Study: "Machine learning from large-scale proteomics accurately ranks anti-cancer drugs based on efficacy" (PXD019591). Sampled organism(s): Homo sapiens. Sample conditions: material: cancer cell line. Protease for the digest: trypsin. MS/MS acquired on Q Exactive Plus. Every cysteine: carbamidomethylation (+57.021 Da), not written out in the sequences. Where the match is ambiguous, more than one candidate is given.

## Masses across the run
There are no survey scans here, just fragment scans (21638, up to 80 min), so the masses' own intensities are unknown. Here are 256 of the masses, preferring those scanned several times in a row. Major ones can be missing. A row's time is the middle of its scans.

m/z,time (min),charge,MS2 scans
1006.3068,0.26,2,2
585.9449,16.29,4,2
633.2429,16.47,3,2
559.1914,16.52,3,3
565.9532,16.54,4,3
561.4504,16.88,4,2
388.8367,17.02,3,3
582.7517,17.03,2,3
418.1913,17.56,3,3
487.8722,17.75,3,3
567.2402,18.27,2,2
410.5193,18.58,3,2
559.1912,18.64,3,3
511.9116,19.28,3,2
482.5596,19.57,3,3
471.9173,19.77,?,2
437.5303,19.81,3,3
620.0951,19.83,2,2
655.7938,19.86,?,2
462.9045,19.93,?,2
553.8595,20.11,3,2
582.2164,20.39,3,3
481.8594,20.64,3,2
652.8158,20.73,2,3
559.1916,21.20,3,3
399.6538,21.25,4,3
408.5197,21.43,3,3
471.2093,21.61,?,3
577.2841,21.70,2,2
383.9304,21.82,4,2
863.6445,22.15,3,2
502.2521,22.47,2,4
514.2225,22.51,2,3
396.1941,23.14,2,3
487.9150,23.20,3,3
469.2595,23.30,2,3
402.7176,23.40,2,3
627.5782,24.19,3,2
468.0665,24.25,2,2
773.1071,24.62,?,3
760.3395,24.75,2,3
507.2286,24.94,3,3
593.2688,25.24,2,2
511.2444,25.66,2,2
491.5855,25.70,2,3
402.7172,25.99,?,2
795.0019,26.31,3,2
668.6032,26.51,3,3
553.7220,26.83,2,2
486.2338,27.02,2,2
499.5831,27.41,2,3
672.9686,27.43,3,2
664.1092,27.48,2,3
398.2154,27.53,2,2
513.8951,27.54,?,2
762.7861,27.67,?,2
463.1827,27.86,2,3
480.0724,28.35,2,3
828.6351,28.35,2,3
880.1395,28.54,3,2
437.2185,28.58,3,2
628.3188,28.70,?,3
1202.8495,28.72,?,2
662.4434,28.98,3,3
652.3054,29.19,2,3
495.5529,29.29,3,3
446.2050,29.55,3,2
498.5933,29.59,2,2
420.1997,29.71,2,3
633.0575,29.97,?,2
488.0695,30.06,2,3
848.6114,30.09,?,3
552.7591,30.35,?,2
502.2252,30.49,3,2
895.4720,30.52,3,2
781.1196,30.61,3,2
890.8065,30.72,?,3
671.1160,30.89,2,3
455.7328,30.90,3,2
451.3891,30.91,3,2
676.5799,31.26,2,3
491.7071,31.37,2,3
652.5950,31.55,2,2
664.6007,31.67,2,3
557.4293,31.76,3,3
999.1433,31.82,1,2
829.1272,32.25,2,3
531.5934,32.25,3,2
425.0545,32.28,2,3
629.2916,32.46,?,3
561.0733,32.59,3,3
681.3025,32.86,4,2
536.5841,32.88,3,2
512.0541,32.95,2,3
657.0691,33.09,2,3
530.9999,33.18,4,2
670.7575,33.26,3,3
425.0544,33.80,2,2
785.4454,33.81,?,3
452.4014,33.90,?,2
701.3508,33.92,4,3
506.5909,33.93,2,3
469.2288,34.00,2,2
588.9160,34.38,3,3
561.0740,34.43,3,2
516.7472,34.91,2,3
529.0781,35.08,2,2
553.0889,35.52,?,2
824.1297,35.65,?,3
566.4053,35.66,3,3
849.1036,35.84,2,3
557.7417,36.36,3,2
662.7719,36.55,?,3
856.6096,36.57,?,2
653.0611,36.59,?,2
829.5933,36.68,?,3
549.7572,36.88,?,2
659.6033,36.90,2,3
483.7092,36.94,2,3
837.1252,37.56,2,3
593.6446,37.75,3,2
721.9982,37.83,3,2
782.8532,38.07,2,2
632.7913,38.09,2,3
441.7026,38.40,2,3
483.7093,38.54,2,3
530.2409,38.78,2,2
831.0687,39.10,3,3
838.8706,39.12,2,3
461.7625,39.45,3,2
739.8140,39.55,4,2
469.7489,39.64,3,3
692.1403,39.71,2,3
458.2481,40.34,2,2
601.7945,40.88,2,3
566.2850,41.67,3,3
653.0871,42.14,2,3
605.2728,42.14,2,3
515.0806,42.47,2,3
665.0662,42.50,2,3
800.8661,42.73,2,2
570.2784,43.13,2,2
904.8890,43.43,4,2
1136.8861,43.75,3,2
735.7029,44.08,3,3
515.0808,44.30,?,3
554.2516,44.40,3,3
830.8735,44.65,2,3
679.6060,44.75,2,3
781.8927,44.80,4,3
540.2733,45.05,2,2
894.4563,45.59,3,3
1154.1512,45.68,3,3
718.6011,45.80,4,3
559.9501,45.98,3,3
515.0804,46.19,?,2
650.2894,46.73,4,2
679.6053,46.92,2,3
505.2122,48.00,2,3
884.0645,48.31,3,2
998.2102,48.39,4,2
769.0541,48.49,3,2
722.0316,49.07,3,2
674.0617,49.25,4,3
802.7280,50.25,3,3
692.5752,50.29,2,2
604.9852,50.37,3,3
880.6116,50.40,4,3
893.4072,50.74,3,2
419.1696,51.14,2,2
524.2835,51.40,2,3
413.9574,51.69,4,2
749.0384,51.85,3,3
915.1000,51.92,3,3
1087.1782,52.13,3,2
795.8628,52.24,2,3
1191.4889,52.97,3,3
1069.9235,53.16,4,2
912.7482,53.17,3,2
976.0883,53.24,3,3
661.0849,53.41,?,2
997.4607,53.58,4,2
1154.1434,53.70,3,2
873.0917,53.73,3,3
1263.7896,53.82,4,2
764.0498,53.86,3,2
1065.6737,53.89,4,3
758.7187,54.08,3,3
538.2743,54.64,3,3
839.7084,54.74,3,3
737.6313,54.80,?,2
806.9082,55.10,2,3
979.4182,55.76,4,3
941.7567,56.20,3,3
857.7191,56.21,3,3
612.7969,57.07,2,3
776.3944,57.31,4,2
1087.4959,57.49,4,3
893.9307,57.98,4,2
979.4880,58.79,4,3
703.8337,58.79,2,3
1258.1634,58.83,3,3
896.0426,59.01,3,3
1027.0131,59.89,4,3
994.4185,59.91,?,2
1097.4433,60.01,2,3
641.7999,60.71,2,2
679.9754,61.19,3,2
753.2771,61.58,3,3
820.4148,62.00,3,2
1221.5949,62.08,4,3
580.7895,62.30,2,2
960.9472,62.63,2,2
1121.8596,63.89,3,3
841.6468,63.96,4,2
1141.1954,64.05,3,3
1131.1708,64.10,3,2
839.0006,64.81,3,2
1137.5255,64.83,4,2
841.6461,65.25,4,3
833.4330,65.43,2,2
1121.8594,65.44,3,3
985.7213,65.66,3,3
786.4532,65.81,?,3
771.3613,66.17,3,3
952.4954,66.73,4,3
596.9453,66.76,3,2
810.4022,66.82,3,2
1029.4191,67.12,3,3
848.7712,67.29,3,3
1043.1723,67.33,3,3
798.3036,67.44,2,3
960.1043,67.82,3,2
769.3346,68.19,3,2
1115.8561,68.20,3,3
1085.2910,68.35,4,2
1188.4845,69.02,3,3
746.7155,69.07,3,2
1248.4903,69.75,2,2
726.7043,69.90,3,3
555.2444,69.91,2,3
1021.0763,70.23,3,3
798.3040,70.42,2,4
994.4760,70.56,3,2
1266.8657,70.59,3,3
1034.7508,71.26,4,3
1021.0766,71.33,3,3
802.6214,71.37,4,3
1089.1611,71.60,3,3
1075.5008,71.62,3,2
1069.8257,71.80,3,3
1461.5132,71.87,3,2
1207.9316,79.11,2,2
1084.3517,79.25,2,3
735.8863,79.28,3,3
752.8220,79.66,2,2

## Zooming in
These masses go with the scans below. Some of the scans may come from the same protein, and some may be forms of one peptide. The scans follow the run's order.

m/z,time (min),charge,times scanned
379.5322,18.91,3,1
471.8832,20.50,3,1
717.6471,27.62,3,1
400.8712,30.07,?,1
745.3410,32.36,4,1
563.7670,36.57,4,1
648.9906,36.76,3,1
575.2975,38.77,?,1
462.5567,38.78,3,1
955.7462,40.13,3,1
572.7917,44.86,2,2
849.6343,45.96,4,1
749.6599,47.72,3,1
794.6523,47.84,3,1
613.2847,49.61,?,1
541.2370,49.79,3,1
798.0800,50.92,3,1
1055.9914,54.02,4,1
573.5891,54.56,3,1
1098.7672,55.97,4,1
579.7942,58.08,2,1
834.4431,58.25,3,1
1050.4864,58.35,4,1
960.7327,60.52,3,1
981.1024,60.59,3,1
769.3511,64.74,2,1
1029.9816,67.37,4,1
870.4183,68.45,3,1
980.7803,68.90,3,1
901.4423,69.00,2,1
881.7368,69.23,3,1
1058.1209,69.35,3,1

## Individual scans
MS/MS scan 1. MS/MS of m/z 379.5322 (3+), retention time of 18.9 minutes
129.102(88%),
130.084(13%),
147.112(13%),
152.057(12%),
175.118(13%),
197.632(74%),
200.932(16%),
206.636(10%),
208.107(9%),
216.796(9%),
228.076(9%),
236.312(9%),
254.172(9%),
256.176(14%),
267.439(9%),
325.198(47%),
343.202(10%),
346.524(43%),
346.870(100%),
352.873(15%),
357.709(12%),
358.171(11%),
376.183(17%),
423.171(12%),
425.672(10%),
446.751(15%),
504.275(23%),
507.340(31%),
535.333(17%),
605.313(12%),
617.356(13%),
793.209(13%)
Identified fragments:
147.112 → y1
376.183 → y3
504.275 → y4
617.356 → y5
357.709 → y6++
256.176 → b2
423.171 → b3
129.102 → y1-H2O
130.084 → y1-NH3
358.171 → y3-H2O
325.198 → b3-H3PO4
535.333 → b5-H3PO4
446.751 → b8-H3PO4++
346.870 → parent-H3PO4+++
Proposed peptide: VRS(ph)PLKNDK - near certain, 99%

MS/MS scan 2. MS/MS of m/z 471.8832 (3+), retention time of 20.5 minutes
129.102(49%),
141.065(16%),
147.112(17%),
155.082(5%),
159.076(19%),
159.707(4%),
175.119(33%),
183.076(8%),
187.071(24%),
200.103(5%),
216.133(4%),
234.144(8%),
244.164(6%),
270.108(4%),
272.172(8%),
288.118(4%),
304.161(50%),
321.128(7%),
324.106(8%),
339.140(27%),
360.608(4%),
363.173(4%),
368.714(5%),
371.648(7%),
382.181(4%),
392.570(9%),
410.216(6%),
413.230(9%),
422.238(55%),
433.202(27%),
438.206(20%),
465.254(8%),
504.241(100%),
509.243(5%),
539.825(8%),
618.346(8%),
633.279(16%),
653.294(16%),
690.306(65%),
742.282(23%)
Identified fragments:
175.119 → y1
304.161 → y2
433.202 → y3
504.241 → y4
633.279 → y5
690.306 → y6
339.140 → b3
438.206 → b4
509.243 → b5
653.294 → b7
321.128 → b3-H2O
382.181 → b9-H2O++
410.216 → a4
141.065 → int(AS-H2O)
159.076 → int(AS)
187.071 → int(GE)
Proposed peptide: SNHVASGAGEAEER - near certain, 99%

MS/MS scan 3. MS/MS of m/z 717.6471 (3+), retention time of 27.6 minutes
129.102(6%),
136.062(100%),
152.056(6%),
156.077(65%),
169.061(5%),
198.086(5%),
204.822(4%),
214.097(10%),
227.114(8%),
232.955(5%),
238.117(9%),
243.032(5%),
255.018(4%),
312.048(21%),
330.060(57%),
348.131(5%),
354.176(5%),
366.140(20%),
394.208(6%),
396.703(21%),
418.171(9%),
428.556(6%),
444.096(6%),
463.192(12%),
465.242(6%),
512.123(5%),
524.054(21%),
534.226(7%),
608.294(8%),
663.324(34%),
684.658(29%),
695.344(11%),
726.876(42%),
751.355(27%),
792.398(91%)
Identified fragments:
156.077 → y1
227.114 → y2
695.344 → y7
792.398 → y8
396.703 → y8++
608.294 → y12++
751.355 → y15++
169.061 → b2-H2O
394.208 → int(PPAQ)
465.242 → int(PPAQA)
Proposed peptide: EGQS(ph)PASQAGTQHPPAQATAH - very likely, 90%

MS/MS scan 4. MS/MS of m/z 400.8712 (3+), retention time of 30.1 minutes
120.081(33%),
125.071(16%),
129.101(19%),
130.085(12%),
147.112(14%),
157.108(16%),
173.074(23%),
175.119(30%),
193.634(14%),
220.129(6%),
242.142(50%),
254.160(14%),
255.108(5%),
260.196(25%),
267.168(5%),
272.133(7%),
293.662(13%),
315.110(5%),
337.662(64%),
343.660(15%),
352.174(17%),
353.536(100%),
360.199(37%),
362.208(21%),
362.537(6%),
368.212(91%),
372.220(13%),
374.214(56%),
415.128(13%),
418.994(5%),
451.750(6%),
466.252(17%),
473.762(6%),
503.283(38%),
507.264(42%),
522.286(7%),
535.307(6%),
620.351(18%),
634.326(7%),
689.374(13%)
Identified fragments:
175.119 → y1
360.199 → y3
507.264 → y4
620.351 → y5
157.108 → b2++
272.133 → y2-NH3
689.374 → y6-H3PO4
473.762 → y8-H3PO4++
242.142 → b4-H3PO4++
372.220 → b6-H3PO4++
368.212 → parent-H3PO4+++
120.081 → Imm-F
Proposed peptide: RRTS(ph)LFANR - likely, 75%; alternatively RRT(ph)SLFANR - long shot, 25%

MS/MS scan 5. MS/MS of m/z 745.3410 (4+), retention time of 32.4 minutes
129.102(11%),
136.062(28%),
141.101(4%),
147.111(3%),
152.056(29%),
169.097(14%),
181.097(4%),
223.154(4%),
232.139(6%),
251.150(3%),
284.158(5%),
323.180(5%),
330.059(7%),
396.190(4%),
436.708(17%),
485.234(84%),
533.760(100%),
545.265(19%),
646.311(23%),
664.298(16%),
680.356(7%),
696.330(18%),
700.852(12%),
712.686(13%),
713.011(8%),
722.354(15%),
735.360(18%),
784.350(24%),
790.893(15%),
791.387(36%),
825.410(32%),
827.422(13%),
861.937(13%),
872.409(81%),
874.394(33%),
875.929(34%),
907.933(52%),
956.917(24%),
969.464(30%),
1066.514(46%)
Identified fragments:
232.139 → y2
181.097 → y3++
545.265 → y5
646.311 → y6
872.409 → y8
436.708 → y8++
969.464 → y9
485.234 → y9++
1066.514 → y10
533.760 → y10++
784.350 → b13++
956.917 → b16++
323.180 → b3-H3PO4
396.190 → b7-H3PO4++
735.360 → b13-H3PO4++
874.394 → b15-H2O++
907.933 → b16-H3PO4++
141.101 → int(PA-CO)
169.097 → int(PA)
722.354 → int(PRPQQD)
Proposed peptide: S(ph)PRPQQDPARPQEPTM(ox)PPPETPSEGR - very likely, 90%

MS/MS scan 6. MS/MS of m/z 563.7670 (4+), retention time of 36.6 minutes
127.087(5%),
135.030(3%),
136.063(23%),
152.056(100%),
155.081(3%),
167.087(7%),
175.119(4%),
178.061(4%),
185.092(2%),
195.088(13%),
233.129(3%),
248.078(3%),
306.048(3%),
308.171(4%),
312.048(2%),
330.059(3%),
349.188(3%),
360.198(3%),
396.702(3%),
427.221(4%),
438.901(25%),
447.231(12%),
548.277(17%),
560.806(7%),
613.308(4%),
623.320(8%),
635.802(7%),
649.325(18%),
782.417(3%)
Identified fragments:
175.119 → y1
360.198 → y3
447.231 → y4
548.277 → y5
649.325 → y6
195.088 → b2
308.171 → b3
623.320 → b12-H3PO4++
Proposed peptide: GHLSRPEAQSLS(ph)PYTTSANR - toss-up, 60%; alternatively GHLSRPEAQS(ph)LSPYTTSANR - long shot, 20%; alternatively GHLS(ph)RPEAQSLSPYTTSANR - long shot, 10%

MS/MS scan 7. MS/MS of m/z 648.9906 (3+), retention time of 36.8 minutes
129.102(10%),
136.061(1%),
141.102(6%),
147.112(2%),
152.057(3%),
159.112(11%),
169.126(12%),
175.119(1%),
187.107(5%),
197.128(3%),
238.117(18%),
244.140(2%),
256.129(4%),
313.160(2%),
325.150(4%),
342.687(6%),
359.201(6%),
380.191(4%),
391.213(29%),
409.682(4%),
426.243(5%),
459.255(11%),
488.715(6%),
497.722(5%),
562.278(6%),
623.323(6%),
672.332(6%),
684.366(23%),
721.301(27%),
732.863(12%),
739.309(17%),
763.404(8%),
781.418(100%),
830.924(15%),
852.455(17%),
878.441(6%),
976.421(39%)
Identified fragments:
147.112 → y1
459.255 → y5
684.366 → y7
342.687 → y7++
781.418 → y8
391.213 → y8++
852.455 → y9
244.140 → b2
739.309 → b6
497.722 → b9++
129.102 → y1-H2O
763.404 → y8-H2O
313.160 → b3-H3PO4
426.243 → b4-H3PO4
721.301 → b6-H2O
409.682 → b7-H2O++
976.421 → b9-H2O
488.715 → b9-H2O++
159.112 → int(SV-CO)
187.107 → int(SV)
238.117 → int(SPA-H2O)
256.129 → int(SPA)
380.191 → int(PPQG)
Proposed peptide: RSS(ph)LQSPASVAPPQGPGTK - likely, 80%; alternatively RS(ph)SLQSPASVAPPQGPGTK - long shot, 10%; alternatively RSSLQS(ph)PASVAPPQGPGTK - long shot, 5%

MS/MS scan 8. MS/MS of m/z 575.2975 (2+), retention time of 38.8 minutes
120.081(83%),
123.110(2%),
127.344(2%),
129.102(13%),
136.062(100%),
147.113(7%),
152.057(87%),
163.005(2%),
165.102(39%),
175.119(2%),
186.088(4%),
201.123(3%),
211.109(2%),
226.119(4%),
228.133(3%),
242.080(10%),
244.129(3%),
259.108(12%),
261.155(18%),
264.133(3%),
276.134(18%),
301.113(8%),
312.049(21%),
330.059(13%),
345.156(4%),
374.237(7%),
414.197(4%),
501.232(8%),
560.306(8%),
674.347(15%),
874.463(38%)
Identified fragments:
147.113 → y1
261.155 → y2
374.237 → y3
560.306 → y5
674.347 → y6
874.463 → y8
276.134 → b2
129.102 → y1-H2O
244.129 → y2-NH3
259.108 → b2-NH3
345.156 → b3-H2O
301.113 → int(NAD)
414.197 → int(LNAD)
120.081 → Imm-F
Proposed peptide: FQSLNADINK - near certain, 99%

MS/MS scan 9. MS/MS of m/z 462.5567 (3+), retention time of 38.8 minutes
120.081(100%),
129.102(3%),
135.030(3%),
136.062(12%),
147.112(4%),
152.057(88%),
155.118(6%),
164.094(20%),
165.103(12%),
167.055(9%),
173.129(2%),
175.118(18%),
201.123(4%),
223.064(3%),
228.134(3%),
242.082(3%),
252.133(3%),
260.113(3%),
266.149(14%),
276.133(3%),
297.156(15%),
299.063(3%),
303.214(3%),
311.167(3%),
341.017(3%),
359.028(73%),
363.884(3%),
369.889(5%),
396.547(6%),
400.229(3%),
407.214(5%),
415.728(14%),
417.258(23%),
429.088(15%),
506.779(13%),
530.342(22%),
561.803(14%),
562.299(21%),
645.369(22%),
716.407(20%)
Identified fragments:
175.118 → y1
303.214 → y2
417.258 → y3
530.342 → y4
645.369 → y5
716.407 → y6
415.728 → y7++
276.133 → b2
400.229 → y3-NH3
407.214 → y7-NH3++
506.779 → y9-H3PO4++
228.134 → int(LN)
120.081 → Imm-F
Proposed peptide: FQS(ph)LNADINKR - near certain, 99%

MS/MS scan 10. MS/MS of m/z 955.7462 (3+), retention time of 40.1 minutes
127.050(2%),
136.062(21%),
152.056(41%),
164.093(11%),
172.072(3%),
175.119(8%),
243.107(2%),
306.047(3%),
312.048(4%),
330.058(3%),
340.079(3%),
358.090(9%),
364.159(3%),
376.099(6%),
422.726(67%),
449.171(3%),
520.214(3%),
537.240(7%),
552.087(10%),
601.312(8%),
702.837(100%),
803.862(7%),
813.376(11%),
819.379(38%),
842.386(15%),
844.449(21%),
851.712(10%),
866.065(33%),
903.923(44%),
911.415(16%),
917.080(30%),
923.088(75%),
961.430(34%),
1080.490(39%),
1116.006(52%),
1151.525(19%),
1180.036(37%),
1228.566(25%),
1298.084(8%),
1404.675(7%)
Identified fragments:
175.119 → y1
601.312 → y5
844.449 → y7
422.726 → y7++
1404.675 → y12
702.837 → y12++
803.862 → y14++
903.923 → y16++
961.430 → y17++
1080.490 → y19++
1116.006 → y20++
1151.525 → y21++
1180.036 → y22++
1228.566 → y23++
172.072 → b2
243.107 → b3
537.240 → b7-H3PO4
923.088 → parent-H3PO4+++
Proposed peptide: GNAS(ph)PGAATHDSLSDYGPQDSRPTPMR - near certain, 99%

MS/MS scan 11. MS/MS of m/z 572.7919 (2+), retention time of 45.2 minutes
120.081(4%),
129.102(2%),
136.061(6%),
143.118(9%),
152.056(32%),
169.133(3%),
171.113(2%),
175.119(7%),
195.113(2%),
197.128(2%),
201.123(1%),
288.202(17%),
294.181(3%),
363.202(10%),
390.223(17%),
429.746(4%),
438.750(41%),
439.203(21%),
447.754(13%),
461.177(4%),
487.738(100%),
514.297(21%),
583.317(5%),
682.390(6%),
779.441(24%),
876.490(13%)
Identified fragments:
175.119 → y1
288.202 → y2
514.297 → y4
487.738 → y8++
171.113 → b2
583.317 → y5-H3PO4
682.390 → y6-H3PO4
779.441 → y7-H3PO4
390.223 → y7-H3PO4++
876.490 → y8-H3PO4
438.750 → y8-H3PO4++
143.118 → a2
169.133 → int(VP-CO)
195.113 → int(PP)
197.128 → int(VP)
294.181 → int(VPP)
461.177 → int(PPVS(ph))
Proposed peptide: AVPPVS(ph)PELR - very likely, 90%

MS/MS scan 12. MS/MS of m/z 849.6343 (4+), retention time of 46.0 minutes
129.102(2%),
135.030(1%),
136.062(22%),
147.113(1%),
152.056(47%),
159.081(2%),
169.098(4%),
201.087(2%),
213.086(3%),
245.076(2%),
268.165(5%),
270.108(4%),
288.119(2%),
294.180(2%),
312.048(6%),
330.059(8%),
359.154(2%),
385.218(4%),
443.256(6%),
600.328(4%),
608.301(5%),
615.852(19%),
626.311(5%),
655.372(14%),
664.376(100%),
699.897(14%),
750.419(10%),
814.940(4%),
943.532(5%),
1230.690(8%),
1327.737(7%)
Identified fragments:
147.113 → y1
385.218 → y3
1230.690 → y11
615.852 → y11++
1327.737 → y12
664.376 → y12++
443.256 → y12+++
699.897 → y13++
750.419 → y14++
814.940 → y15++
288.119 → b3
359.154 → b4
626.311 → b7
129.102 → y1-H2O
655.372 → y12-H2O++
270.108 → b3-H2O
608.301 → b7-H2O
169.098 → int(AP)
201.087 → int(EA)
213.086 → int(PD)
245.076 → int(ED)
268.165 → int(PAV)
294.180 → int(PPV)
Proposed peptide: GTEAPAVVT(ph)EEEDDDEETAPPVIAPRPDHTK - very likely, 90%

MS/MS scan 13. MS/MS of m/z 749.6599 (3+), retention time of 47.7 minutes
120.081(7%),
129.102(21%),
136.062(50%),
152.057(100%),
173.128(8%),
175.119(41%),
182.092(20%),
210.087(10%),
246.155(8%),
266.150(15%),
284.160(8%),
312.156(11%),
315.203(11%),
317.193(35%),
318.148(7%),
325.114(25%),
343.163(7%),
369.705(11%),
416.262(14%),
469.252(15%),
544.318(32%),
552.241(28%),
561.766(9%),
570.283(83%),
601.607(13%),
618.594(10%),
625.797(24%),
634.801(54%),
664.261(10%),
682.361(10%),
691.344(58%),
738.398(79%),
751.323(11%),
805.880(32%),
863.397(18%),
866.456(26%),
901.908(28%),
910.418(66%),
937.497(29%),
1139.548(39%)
Identified fragments:
175.119 → y1
246.155 → y2
317.193 → y3
416.262 → y4
544.318 → y5
738.398 → y7
369.705 → y7++
866.456 → y8
937.497 → y9
469.252 → y9++
1139.548 → y11
570.283 → y11++
634.801 → y12++
691.344 → y13++
805.880 → y15++
312.156 → b3
561.766 → y11-NH3++
625.797 → y12-H2O++
284.160 → a3
343.163 → int(DNL)
Proposed peptide: (pyro)-QSLS(ph)SADNLESDAQGHQVAAR - likely, 65%; alternatively (pyro)-QSLSS(ph)ADNLESDAQGHQVAAR - long shot, 25%; alternatively (pyro)-QS(ph)LSSADNLESDAQGHQVAAR - long shot, 10%

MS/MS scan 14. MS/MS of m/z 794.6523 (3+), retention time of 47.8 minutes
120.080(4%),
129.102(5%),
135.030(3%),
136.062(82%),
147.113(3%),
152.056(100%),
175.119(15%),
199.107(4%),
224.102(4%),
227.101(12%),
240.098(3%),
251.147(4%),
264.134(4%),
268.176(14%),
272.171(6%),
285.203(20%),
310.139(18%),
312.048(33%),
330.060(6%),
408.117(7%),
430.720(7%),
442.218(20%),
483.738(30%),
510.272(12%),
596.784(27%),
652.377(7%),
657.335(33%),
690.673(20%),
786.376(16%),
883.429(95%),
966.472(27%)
Identified fragments:
175.119 → y1
657.335 → y5
786.376 → y6
883.429 → y7
442.218 → y7++
285.203 → b2
966.472 → y8-H3PO4
483.738 → y8-H3PO4++
596.784 → y10-H3PO4++
268.176 → b2-NH3
199.107 → int(PT)
227.101 → int(PE)
408.117 → int(PET(ph))
120.080 → Imm-F
Proposed peptide: KRPTS(ph)TSSS(ph)PET(ph)PEFSTFR - long shot, 15%; alternatively KRPTSTSS(ph)S(ph)PET(ph)PEFSTFR - long shot, 15%; alternatively KRPTSTS(ph)SS(ph)PET(ph)PEFSTFR - long shot, 15%; alternatively KRPTST(ph)SSS(ph)PET(ph)PEFSTFR - long shot, 10%; alternatively other - toss-up, 45%

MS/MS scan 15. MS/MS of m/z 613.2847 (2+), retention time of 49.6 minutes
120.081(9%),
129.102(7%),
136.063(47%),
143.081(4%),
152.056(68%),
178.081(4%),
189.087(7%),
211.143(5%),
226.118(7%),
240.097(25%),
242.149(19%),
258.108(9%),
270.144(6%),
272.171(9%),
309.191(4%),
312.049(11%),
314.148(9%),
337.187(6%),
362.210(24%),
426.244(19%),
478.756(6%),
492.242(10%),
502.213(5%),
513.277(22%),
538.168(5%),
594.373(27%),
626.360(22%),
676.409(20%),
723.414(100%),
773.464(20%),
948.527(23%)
Identified fragments:
272.171 → y2
426.244 → y4
513.277 → y5
626.360 → y6
723.414 → y7
362.210 → y7++
189.087 → b2
258.108 → b3-H3PO4
120.081 → Imm-F
Proposed peptide: STS(ph)FPLSGPPR - very likely, 90%; alternatively ST(ph)SFPLSGPPR - long shot, 5%

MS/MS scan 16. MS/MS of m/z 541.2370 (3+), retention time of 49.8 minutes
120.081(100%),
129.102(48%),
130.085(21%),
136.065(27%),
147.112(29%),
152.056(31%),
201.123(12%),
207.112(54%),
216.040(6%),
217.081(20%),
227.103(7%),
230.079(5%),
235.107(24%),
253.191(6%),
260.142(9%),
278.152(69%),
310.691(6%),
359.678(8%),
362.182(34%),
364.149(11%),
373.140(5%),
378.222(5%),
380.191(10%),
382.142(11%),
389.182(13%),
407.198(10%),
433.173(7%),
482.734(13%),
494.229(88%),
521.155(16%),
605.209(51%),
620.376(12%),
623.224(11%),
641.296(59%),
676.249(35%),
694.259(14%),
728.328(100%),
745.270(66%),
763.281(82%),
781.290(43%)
Identified fragments:
147.112 → y1
278.152 → y2
407.198 → y3
494.229 → y4
641.296 → y5
728.328 → y6
380.191 → b3
623.224 → b4
694.259 → b5
781.290 → b6
129.102 → y1-H2O
130.085 → y1-NH3
260.142 → y2-H2O
389.182 → y3-H2O
362.182 → b3-H2O
605.209 → b4-H2O
676.249 → b5-H2O
763.281 → b6-H2O
382.142 → b6-H2O++
201.123 → int(SL)
207.112 → int(SF-CO)
217.081 → int(SE)
235.107 → int(SF)
364.149 → int(FSE)
120.081 → Imm-F
216.040 → Imm-Y(ph)
Proposed peptide: ELHY(ph)ASLSFSEMK - near certain, 99%

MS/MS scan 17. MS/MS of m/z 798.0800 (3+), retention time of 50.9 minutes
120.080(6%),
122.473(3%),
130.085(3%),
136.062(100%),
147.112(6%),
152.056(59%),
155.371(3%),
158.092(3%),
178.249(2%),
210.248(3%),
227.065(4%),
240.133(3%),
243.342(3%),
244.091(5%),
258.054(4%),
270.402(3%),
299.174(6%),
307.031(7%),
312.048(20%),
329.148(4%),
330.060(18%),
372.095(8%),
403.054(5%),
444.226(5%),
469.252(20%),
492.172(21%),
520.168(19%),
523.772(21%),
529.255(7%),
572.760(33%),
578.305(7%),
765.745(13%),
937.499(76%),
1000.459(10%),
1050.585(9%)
Identified fragments:
147.112 → y1
937.499 → y9
469.252 → y9++
1050.585 → y10
572.760 → b11++
130.085 → y1-NH3
578.305 → b6-H3PO4
523.772 → b11-H3PO4++
Proposed peptide: S(ph)PRPASPASNVVVLPSGSTVYVK - long shot, 30%; alternatively SPRPAS(ph)PASNVVVLPSGSTVYVK - long shot, 25%; alternatively other - toss-up, 45%

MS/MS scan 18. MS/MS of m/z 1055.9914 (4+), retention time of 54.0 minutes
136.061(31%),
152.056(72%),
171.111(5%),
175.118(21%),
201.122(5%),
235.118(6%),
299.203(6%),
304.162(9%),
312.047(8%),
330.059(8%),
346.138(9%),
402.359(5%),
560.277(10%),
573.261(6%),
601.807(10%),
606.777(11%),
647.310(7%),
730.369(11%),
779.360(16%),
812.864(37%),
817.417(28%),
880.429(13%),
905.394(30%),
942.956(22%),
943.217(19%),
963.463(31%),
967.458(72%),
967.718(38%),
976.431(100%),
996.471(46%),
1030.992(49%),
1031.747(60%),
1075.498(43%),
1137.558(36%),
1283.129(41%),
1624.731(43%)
Identified fragments:
175.118 → y1
304.162 → y2
905.394 → y9
976.431 → y10
1075.498 → y11
606.777 → y12++
1624.731 → y16
812.864 → y16++
942.956 → y18++
171.111 → b2
817.417 → b8
1137.558 → b12-H3PO4
779.360 → b15-H3PO4++
235.118 → int(PH)
560.277 → int(PPHLD)
Proposed peptide: AVSPPHLDGPPS(ph)PRS(ph)PVIGSEVFLPNSNHVASGAGEAEER - likely, 75%; alternatively AVSPPHLDGPPS(ph)PRSPVIGS(ph)EVFLPNSNHVASGAGEAEER - long shot, 5%; alternatively other - long shot, 20%

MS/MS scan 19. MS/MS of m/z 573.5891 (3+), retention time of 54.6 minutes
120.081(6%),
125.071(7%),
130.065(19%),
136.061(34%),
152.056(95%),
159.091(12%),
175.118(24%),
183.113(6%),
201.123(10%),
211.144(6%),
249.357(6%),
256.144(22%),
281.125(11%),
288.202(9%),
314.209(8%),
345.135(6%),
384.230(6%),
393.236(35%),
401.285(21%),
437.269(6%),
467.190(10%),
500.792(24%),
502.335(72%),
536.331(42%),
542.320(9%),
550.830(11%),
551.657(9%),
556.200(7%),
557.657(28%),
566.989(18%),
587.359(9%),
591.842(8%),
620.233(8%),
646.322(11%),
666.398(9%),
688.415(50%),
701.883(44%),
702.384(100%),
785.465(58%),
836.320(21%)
Identified fragments:
175.118 → y1
288.202 → y2
401.285 → y3
502.335 → y4
688.415 → y5
785.465 → y6
393.236 → y6++
384.230 → y6-H2O++
281.125 → b3-H3PO4
836.320 → b8-H3PO4
467.190 → b9-H3PO4++
159.091 → Imm-W
Proposed peptide: S(ph)PNSHDSEPWTLLR - very likely, 85%; alternatively SPNS(ph)HDSEPWTLLR - long shot, 10%

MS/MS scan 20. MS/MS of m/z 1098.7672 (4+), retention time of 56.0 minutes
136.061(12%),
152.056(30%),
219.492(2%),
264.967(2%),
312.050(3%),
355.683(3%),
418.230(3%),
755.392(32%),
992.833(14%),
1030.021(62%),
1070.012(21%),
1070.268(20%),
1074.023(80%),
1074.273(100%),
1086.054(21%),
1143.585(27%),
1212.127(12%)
Identified fragments:
755.392 → y7
1030.021 → y18++
1143.585 → y20++
1212.127 → y21++
1074.273 → parent-H3PO4++++
Proposed peptide: TGS(ph)SLLKEEEEDGQEGSIHNLPLVTSQRPFYDGPMPTPR - long shot, 20%; alternatively TGSS(ph)LLKEEEEDGQEGSIHNLPLVTSQRPFYDGPMPTPR - long shot, 20%; alternatively TGSSLLKEEEEDGQEGS(ph)IHNLPLVTSQRPFYDGPMPTPR - long shot, 10%; alternatively T(ph)GSSLLKEEEEDGQEGSIHNLPLVTSQRPFYDGPMPTPR - long shot, 10%; alternatively other - toss-up, 40%

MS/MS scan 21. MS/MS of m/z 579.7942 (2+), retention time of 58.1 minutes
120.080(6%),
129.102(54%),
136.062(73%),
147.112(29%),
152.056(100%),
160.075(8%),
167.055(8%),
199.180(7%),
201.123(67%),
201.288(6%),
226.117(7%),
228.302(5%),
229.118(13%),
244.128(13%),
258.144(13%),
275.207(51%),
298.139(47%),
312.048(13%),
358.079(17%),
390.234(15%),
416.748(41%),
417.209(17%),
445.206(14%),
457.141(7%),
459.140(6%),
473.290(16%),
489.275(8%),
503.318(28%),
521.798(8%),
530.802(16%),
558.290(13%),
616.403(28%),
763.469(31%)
Identified fragments:
147.112 → y1
275.207 → y2
390.234 → y3
503.318 → y4
616.403 → y5
763.469 → y6
229.118 → b2
129.102 → y1-H2O
416.748 → y7-H3PO4++
473.290 → y8-H3PO4++
298.139 → b3-H3PO4
445.206 → b4-H3PO4
558.290 → b5-H3PO4
201.123 → a2
530.802 → parent-H3PO4++
244.128 → int(DK)
120.080 → Imm-F
Proposed peptide: DLS(ph)FLLDKK - near certain, 99%

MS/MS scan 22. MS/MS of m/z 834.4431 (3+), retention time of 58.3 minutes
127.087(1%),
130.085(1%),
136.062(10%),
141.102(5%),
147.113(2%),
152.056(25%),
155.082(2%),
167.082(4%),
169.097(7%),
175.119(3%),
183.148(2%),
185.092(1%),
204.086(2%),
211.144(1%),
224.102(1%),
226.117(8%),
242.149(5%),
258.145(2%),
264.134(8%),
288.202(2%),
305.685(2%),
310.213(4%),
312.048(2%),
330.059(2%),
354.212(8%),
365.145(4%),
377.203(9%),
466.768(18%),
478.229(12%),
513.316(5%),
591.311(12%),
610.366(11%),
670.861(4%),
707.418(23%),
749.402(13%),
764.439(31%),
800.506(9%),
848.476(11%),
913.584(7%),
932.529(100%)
Identified fragments:
175.119 → y1
288.202 → y2
513.316 → y4
610.366 → y5
305.685 → y5++
707.418 → y6
354.212 → y6++
764.439 → y7
932.529 → y9
466.768 → y9++
167.082 → b2-H3PO4
264.134 → b3-H3PO4
800.506 → b8-H3PO4
913.584 → b9-H3PO4
127.087 → int(GP-CO)
141.102 → int(PA-CO)
155.082 → int(GP)
169.097 → int(PA)
183.148 → int(PI-CO)
211.144 → int(PI)
226.117 → int(PQ)
242.149 → int(IQ)
310.213 → int(VPI)
Proposed peptide: S(ph)PPKVPIVIQDDSLPAGPPPQIR - near certain, 98%

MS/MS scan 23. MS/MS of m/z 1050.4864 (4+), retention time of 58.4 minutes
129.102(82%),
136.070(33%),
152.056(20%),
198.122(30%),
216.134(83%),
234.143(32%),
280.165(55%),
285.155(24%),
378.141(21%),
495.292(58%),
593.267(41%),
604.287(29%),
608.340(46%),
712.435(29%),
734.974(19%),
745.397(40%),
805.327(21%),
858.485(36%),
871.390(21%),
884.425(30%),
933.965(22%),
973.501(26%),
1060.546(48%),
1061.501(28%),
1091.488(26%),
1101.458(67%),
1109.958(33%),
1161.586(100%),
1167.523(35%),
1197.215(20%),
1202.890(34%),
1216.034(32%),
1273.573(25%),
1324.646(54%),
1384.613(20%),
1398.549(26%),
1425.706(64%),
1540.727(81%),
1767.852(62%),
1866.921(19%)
Identified fragments:
234.143 → y2
608.340 → y5
745.397 → y6
858.485 → y7
973.501 → y8
1060.546 → y9
1161.586 → y10
1324.646 → y11
1425.706 → y12
1540.727 → y13
1767.852 → y15
884.425 → y15++
1866.921 → y16
933.965 → y16++
1202.890 → y31+++
216.134 → b2
593.267 → b5
1273.573 → b22++
129.102 → y1-H2O
198.122 → b2-H2O
285.155 → b3-H3PO4
495.292 → b5-H3PO4
1101.458 → b19-H2O++
378.141 → int(S(ph)PL)
Proposed peptide: SKS(ph)PLPPEEEAKDEEEDQTLVNLDTYTSDLHFQVSK - likely, 70%; alternatively S(ph)KSPLPPEEEAKDEEEDQTLVNLDTYTSDLHFQVSK - long shot, 20%

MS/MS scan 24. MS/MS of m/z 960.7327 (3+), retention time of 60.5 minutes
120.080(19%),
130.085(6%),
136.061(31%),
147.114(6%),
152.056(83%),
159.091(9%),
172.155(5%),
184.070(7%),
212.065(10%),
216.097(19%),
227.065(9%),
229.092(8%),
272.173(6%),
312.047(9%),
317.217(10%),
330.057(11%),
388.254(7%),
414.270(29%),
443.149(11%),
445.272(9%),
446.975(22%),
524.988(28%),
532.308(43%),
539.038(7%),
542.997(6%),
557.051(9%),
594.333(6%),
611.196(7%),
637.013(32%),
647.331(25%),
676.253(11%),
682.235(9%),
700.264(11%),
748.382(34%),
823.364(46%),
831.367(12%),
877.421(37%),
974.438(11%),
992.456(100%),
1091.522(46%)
Identified fragments:
147.114 → y1
317.217 → y3
388.254 → y4
445.272 → y5
532.308 → y6
647.331 → y7
748.382 → y8
877.421 → y9
992.456 → y10
1091.522 → y11
229.092 → b2
130.085 → y1-NH3
974.438 → y10-H2O
212.065 → b2-NH3
216.097 → int(SQ)
120.080 → Imm-F
159.091 → Imm-W
Proposed peptide: NNS(ph)DGGTAWISQESFDVDETDSGAGLK - long shot, 30%; alternatively NNSDGGTAWISQES(ph)FDVDETDSGAGLK - long shot, 30%; alternatively NNSDGGTAWIS(ph)QESFDVDETDSGAGLK - long shot, 20%; alternatively NNSDGGT(ph)AWISQESFDVDETDSGAGLK - long shot, 10%

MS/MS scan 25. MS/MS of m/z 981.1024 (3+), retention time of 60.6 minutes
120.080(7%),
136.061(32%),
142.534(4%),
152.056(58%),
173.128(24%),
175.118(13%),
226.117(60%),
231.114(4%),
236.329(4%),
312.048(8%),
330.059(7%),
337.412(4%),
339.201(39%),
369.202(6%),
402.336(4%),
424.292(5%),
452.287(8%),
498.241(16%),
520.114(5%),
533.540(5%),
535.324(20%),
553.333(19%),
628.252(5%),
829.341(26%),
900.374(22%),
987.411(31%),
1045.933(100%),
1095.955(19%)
Identified fragments:
175.118 → y1
369.202 → y3
498.241 → y4
829.341 → y7
900.374 → y8
987.411 → y9
1045.933 → y20-H3PO4++
173.128 → a2
226.117 → int(PQ)
339.201 → int(PQL)
452.287 → int(PQLL)
553.333 → int(PQLLT)
120.080 → Imm-F
Proposed peptide: TVPQLLTPGLMGESS(ph)ESFSASEDEGHR - long shot, 30%; alternatively TVPQLLTPGLMGESSES(ph)FSASEDEGHR - long shot, 25%; alternatively TVPQLLTPGLMGES(ph)SESFSASEDEGHR - long shot, 25%; alternatively other - long shot, 20%

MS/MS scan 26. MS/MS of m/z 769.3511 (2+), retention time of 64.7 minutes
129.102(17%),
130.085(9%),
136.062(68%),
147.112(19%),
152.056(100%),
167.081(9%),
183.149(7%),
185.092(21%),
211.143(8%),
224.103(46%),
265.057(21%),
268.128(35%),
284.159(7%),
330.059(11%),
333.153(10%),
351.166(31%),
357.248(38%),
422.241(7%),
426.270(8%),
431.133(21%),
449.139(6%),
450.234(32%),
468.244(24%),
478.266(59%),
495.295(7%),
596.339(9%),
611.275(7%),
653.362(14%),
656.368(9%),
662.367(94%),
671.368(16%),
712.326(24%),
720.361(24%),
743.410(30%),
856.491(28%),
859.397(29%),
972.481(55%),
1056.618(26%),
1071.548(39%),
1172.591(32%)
Identified fragments:
147.112 → y1
357.248 → y3
611.275 → y5
712.326 → y6
859.397 → y7
972.481 → y8
1071.548 → y9
1172.591 → y10
265.057 → b2
129.102 → y1-H2O
130.085 → y1-NH3
426.270 → y4-H3PO4
167.081 → b2-H3PO4
268.128 → b3-H3PO4
449.139 → b4-H2O
468.244 → b5-H3PO4
720.361 → parent-H3PO4++
Proposed peptide: S(ph)PTTVLFTSS(ph)PIK - very likely, 95%

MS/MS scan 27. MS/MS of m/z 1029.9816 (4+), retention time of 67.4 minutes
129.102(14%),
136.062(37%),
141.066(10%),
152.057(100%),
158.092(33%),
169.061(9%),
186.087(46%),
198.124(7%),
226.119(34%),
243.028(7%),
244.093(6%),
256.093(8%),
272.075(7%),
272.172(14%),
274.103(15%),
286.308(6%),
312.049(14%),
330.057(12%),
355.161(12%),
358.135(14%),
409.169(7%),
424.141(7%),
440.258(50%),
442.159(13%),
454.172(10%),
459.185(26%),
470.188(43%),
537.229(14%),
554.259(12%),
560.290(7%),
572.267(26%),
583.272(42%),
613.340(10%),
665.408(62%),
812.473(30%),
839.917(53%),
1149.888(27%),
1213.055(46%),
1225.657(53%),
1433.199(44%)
Identified fragments:
272.172 → y2
440.258 → y4
665.408 → y6
812.473 → y7
186.087 → b2
358.135 → b4
459.185 → b5
572.267 → b6
1225.657 → y12-H3PO4
613.340 → y12-H3PO4++
839.917 → y15-H3PO4++
1433.199 → y25-H3PO4++
169.061 → b2-NH3
442.159 → b5-NH3
554.259 → b6-H2O
158.092 → a2
198.124 → int(PQ-CO)
226.119 → int(PQ)
244.093 → int(EN)
256.093 → int(GDT-H2O)
274.103 → int(GDT)
355.161 → int(PQE)
454.172 → int(PLY(ph))
470.188 → int(PQED)
583.272 → int(PQEDL)
Proposed peptide: NAGDTLPQEDLPLTKPEMFENPLY(ph)GS(ph)LSSFPKPAPR - toss-up, 40%; alternatively NAGDTLPQEDLPLTKPEMFENPLY(ph)GSLS(ph)SFPKPAPR - long shot, 20%; alternatively NAGDTLPQEDLPLTKPEMFENPLY(ph)GSLSS(ph)FPKPAPR - long shot, 10%; alternatively NAGDTLPQEDLPLT(ph)KPEMFENPLYGSLS(ph)SFPKPAPR - long shot, 5%; alternatively other - long shot, 25%

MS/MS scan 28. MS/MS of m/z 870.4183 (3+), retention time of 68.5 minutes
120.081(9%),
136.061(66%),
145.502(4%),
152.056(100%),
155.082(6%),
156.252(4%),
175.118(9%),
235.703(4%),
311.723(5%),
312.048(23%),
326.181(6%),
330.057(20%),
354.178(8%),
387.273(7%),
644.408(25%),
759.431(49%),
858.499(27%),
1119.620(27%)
Identified fragments:
175.118 → y1
387.273 → y3
644.408 → y6
759.431 → y7
858.499 → y8
1119.620 → y11
354.178 → b5
326.181 → a5
155.082 → int(PG)
120.081 → Imm-F
Proposed peptide: AGAPGPGLGLCSSS(ph)PTGGFVDASVLVR - toss-up, 55%; alternatively AGAPGPGLGLCSS(ph)SPTGGFVDASVLVR - long shot, 15%; alternatively AGAPGPGLGLCS(ph)SSPTGGFVDASVLVR - long shot, 10%; alternatively AGAPGPGLGLCSSSPT(ph)GGFVDASVLVR - long shot, 5%

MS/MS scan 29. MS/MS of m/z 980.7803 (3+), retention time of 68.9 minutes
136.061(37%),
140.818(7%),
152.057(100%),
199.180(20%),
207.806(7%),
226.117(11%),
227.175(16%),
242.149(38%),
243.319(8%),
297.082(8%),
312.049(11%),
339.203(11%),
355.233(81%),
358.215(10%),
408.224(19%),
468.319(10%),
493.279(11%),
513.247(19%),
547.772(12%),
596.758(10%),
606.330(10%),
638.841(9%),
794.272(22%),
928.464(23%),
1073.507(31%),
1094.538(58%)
Identified fragments:
493.279 → y5
928.464 → y9
596.758 → y11++
227.175 → b2
355.233 → b3
468.319 → b4
1094.538 → y11-H3PO4
547.772 → y11-H3PO4++
199.180 → a2
226.117 → int(PQ)
242.149 → int(LQ)
339.203 → int(PQL)
Proposed peptide: ILQLMPQLS(ph)PTPSMMPS(ph)PNSHAAGFK - long shot, 30%; alternatively ILQLMPQLSPT(ph)PSMMPS(ph)PNSHAAGFK - long shot, 20%; alternatively ILQLMPQLSPTPS(ph)MMPS(ph)PNSHAAGFK - long shot, 10%; alternatively other - toss-up, 40%

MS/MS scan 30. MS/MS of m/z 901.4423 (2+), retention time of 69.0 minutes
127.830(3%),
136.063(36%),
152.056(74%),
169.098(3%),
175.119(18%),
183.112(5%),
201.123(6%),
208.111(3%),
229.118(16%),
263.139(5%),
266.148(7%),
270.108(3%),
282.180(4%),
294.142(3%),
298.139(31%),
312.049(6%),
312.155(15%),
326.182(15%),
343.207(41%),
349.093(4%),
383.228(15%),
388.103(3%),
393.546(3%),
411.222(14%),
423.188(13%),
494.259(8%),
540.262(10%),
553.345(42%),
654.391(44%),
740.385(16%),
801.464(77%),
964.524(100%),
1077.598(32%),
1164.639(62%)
Identified fragments:
175.119 → y1
343.207 → y3
553.345 → y5
654.391 → y6
801.464 → y7
964.524 → y8
1077.598 → y9
1164.639 → y10
229.118 → b2
326.182 → y3-NH3
298.139 → b3-H3PO4
411.222 → b4-H3PO4
540.262 → b5-H3PO4
740.385 → b7-H3PO4
201.123 → a2
169.098 → int(PA)
282.180 → int(IPA)
Proposed peptide: VES(ph)LESLYFTPIPAR - near certain, 99%

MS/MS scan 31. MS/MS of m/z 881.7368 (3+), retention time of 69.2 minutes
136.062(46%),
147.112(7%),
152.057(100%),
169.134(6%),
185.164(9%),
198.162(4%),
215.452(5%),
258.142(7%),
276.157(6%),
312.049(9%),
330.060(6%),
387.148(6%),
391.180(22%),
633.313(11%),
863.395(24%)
Identified fragments:
147.112 → y1
276.157 → y2
391.180 → y3
633.313 → y5
863.395 → y7
258.142 → y2-H2O
185.164 → a2
387.148 → int(PSSD)
Proposed peptide: LVGSGFPLPSSDLDDS(ph)LTEEIDEK - long shot, 20%; alternatively LVGSGFPLPS(ph)SDLDDSLTEEIDEK - long shot, 15%; alternatively LVGS(ph)GFPLPSSDLDDSLTEEIDEK - long shot, 15%; alternatively LVGSGFPLPSS(ph)DLDDSLTEEIDEK - long shot, 15%; alternatively other - long shot, 35%

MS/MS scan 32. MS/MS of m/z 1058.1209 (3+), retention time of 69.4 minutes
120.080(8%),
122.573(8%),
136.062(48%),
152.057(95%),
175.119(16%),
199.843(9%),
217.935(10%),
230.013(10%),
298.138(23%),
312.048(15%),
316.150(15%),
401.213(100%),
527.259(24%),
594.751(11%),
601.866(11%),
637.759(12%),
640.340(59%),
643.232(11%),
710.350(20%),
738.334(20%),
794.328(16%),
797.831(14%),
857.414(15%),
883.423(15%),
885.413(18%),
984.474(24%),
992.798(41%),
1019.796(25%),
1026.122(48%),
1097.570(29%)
Identified fragments:
175.119 → y1
401.213 → y3
643.232 → y10++
316.150 → b3
738.334 → b7
885.413 → b8
984.474 → b9
1097.570 → b10
527.259 → y5-H3PO4
640.340 → y6-H3PO4
883.423 → y8-H3PO4
637.759 → y11-H3PO4++
298.138 → b3-H2O
710.350 → a7
857.414 → a8
120.080 → Imm-F
Proposed peptide: DSLLDGHFVLATLSDTDSHS(ph)QDLGS(ph)PER - toss-up, 50%; alternatively DSLLDGHFVLATLSDTDS(ph)HSQDLGS(ph)PER - long shot, 25%; alternatively DSLLDGHFVLATLS(ph)DTDSHSQDLGS(ph)PER - long shot, 5%; alternatively other - long shot, 20%

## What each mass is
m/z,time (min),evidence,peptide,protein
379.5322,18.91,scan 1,VRS(ph)PLKNDK,TCF20
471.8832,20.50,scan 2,SNHVASGAGEAEER,PML
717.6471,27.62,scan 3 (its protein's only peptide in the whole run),EGQS(ph)PASQAGTQHPPAQATAH,RIN3 (rests on one peptide)
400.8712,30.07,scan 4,RRTS(ph)LFANR (site uncertain),AGAP2
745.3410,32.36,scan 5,S(ph)PRPQQDPARPQEPTM(ox)PPPETPSEGR,PML
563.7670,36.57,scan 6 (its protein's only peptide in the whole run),GHLSRPEAQSLS(ph)PYTTSANR (site uncertain),MTA2 (rests on one peptide)
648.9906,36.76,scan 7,RSS(ph)LQSPASVAPPQGPGTK (site uncertain),CCDC88B
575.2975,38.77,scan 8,FQSLNADINK,SERPINB1
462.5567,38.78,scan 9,FQS(ph)LNADINKR,SERPINB1
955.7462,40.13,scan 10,GNAS(ph)PGAATHDSLSDYGPQDSRPTPMR,TCF20
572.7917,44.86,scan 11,AVPPVS(ph)PELR,CHAMP1
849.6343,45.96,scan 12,GTEAPAVVT(ph)EEEDDDEETAPPVIAPRPDHTK,PAK2
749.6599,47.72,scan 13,(pyro)-QSLS(ph)SADNLESDAQGHQVAAR (site uncertain),ARFGEF2
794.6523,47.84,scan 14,KRPTS(ph)TSSS(ph)PET(ph)PEFSTFR (only a guess),"HIDE1, if the peptide is right"
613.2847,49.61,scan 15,STS(ph)FPLSGPPR (site uncertain),RUBCN
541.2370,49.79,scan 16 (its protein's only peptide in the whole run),ELHY(ph)ASLSFSEMK,SIGLEC5 (rests on one peptide)
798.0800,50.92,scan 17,S(ph)PRPASPASNVVVLPSGSTVYVK (only a guess),"EMSY, if the peptide is right"
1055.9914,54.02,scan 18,AVSPPHLDGPPS(ph)PRS(ph)PVIGSEVFLPNSNHVASGAGEAEER (uncertain),"PML, if the peptide is right"
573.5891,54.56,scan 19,S(ph)PNSHDSEPWTLLR (site uncertain),CAMSAP1
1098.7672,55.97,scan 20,TGS(ph)SLLKEEEEDGQEGSIHNLPLVTSQRPFYDGPMPTPR (only a guess),"WDHD1, if the peptide is right"
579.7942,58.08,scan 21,DLS(ph)FLLDKK,PHF2
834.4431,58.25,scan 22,S(ph)PPKVPIVIQDDSLPAGPPPQIR,SZRD1
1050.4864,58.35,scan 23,SKS(ph)PLPPEEEAKDEEEDQTLVNLDTYTSDLHFQVSK (site uncertain),HNRNPUL2
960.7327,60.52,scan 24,NNS(ph)DGGTAWISQESFDVDETDSGAGLK (site uncertain),DFFA
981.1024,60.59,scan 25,TVPQLLTPGLMGESS(ph)ESFSASEDEGHR (site uncertain),PHACTR2
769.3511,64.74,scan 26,S(ph)PTTVLFTSS(ph)PIK,RFX7
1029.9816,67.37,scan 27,NAGDTLPQEDLPLTKPEMFENPLY(ph)GS(ph)LSSFPKPAPR (only a guess),"INPP5D, if the peptide is right"
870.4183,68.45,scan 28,AGAPGPGLGLCSSS(ph)PTGGFVDASVLVR (site uncertain),EP400
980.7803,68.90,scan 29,ILQLMPQLS(ph)PTPSMMPS(ph)PNSHAAGFK (only a guess),"TCF20, if the peptide is right"
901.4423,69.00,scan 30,VES(ph)LESLYFTPIPAR,NUMA1
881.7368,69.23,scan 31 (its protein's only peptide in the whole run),LVGSGFPLPSSDLDDS(ph)LTEEIDEK (only a guess),"MSANTD4, if the peptide is right (rests on one peptide)"
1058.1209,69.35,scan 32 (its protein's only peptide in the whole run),DSLLDGHFVLATLSDTDSHS(ph)QDLGS(ph)PER (site uncertain),RAD9A (rests on one peptide)

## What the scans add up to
- Scans 1 and 10: 2 peptides of Transcription factor 20 (TCF20, Q9UGU0). These scans cover residues 963-989 and 1132-1140 of its 1960 residues. Scan 29 may belong here too.
- Scans 2 and 5: 2 peptides of Protein PML (PML, P29590). These scans cover residues 8-33 and 542-555 of its 882 residues. Scan 18 may belong here too.
- Scans 8 and 9: 2 peptides of Leukocyte elastase inhibitor (SERPINB1, P30740). These scans cover residues 70-80 of its 379 residues.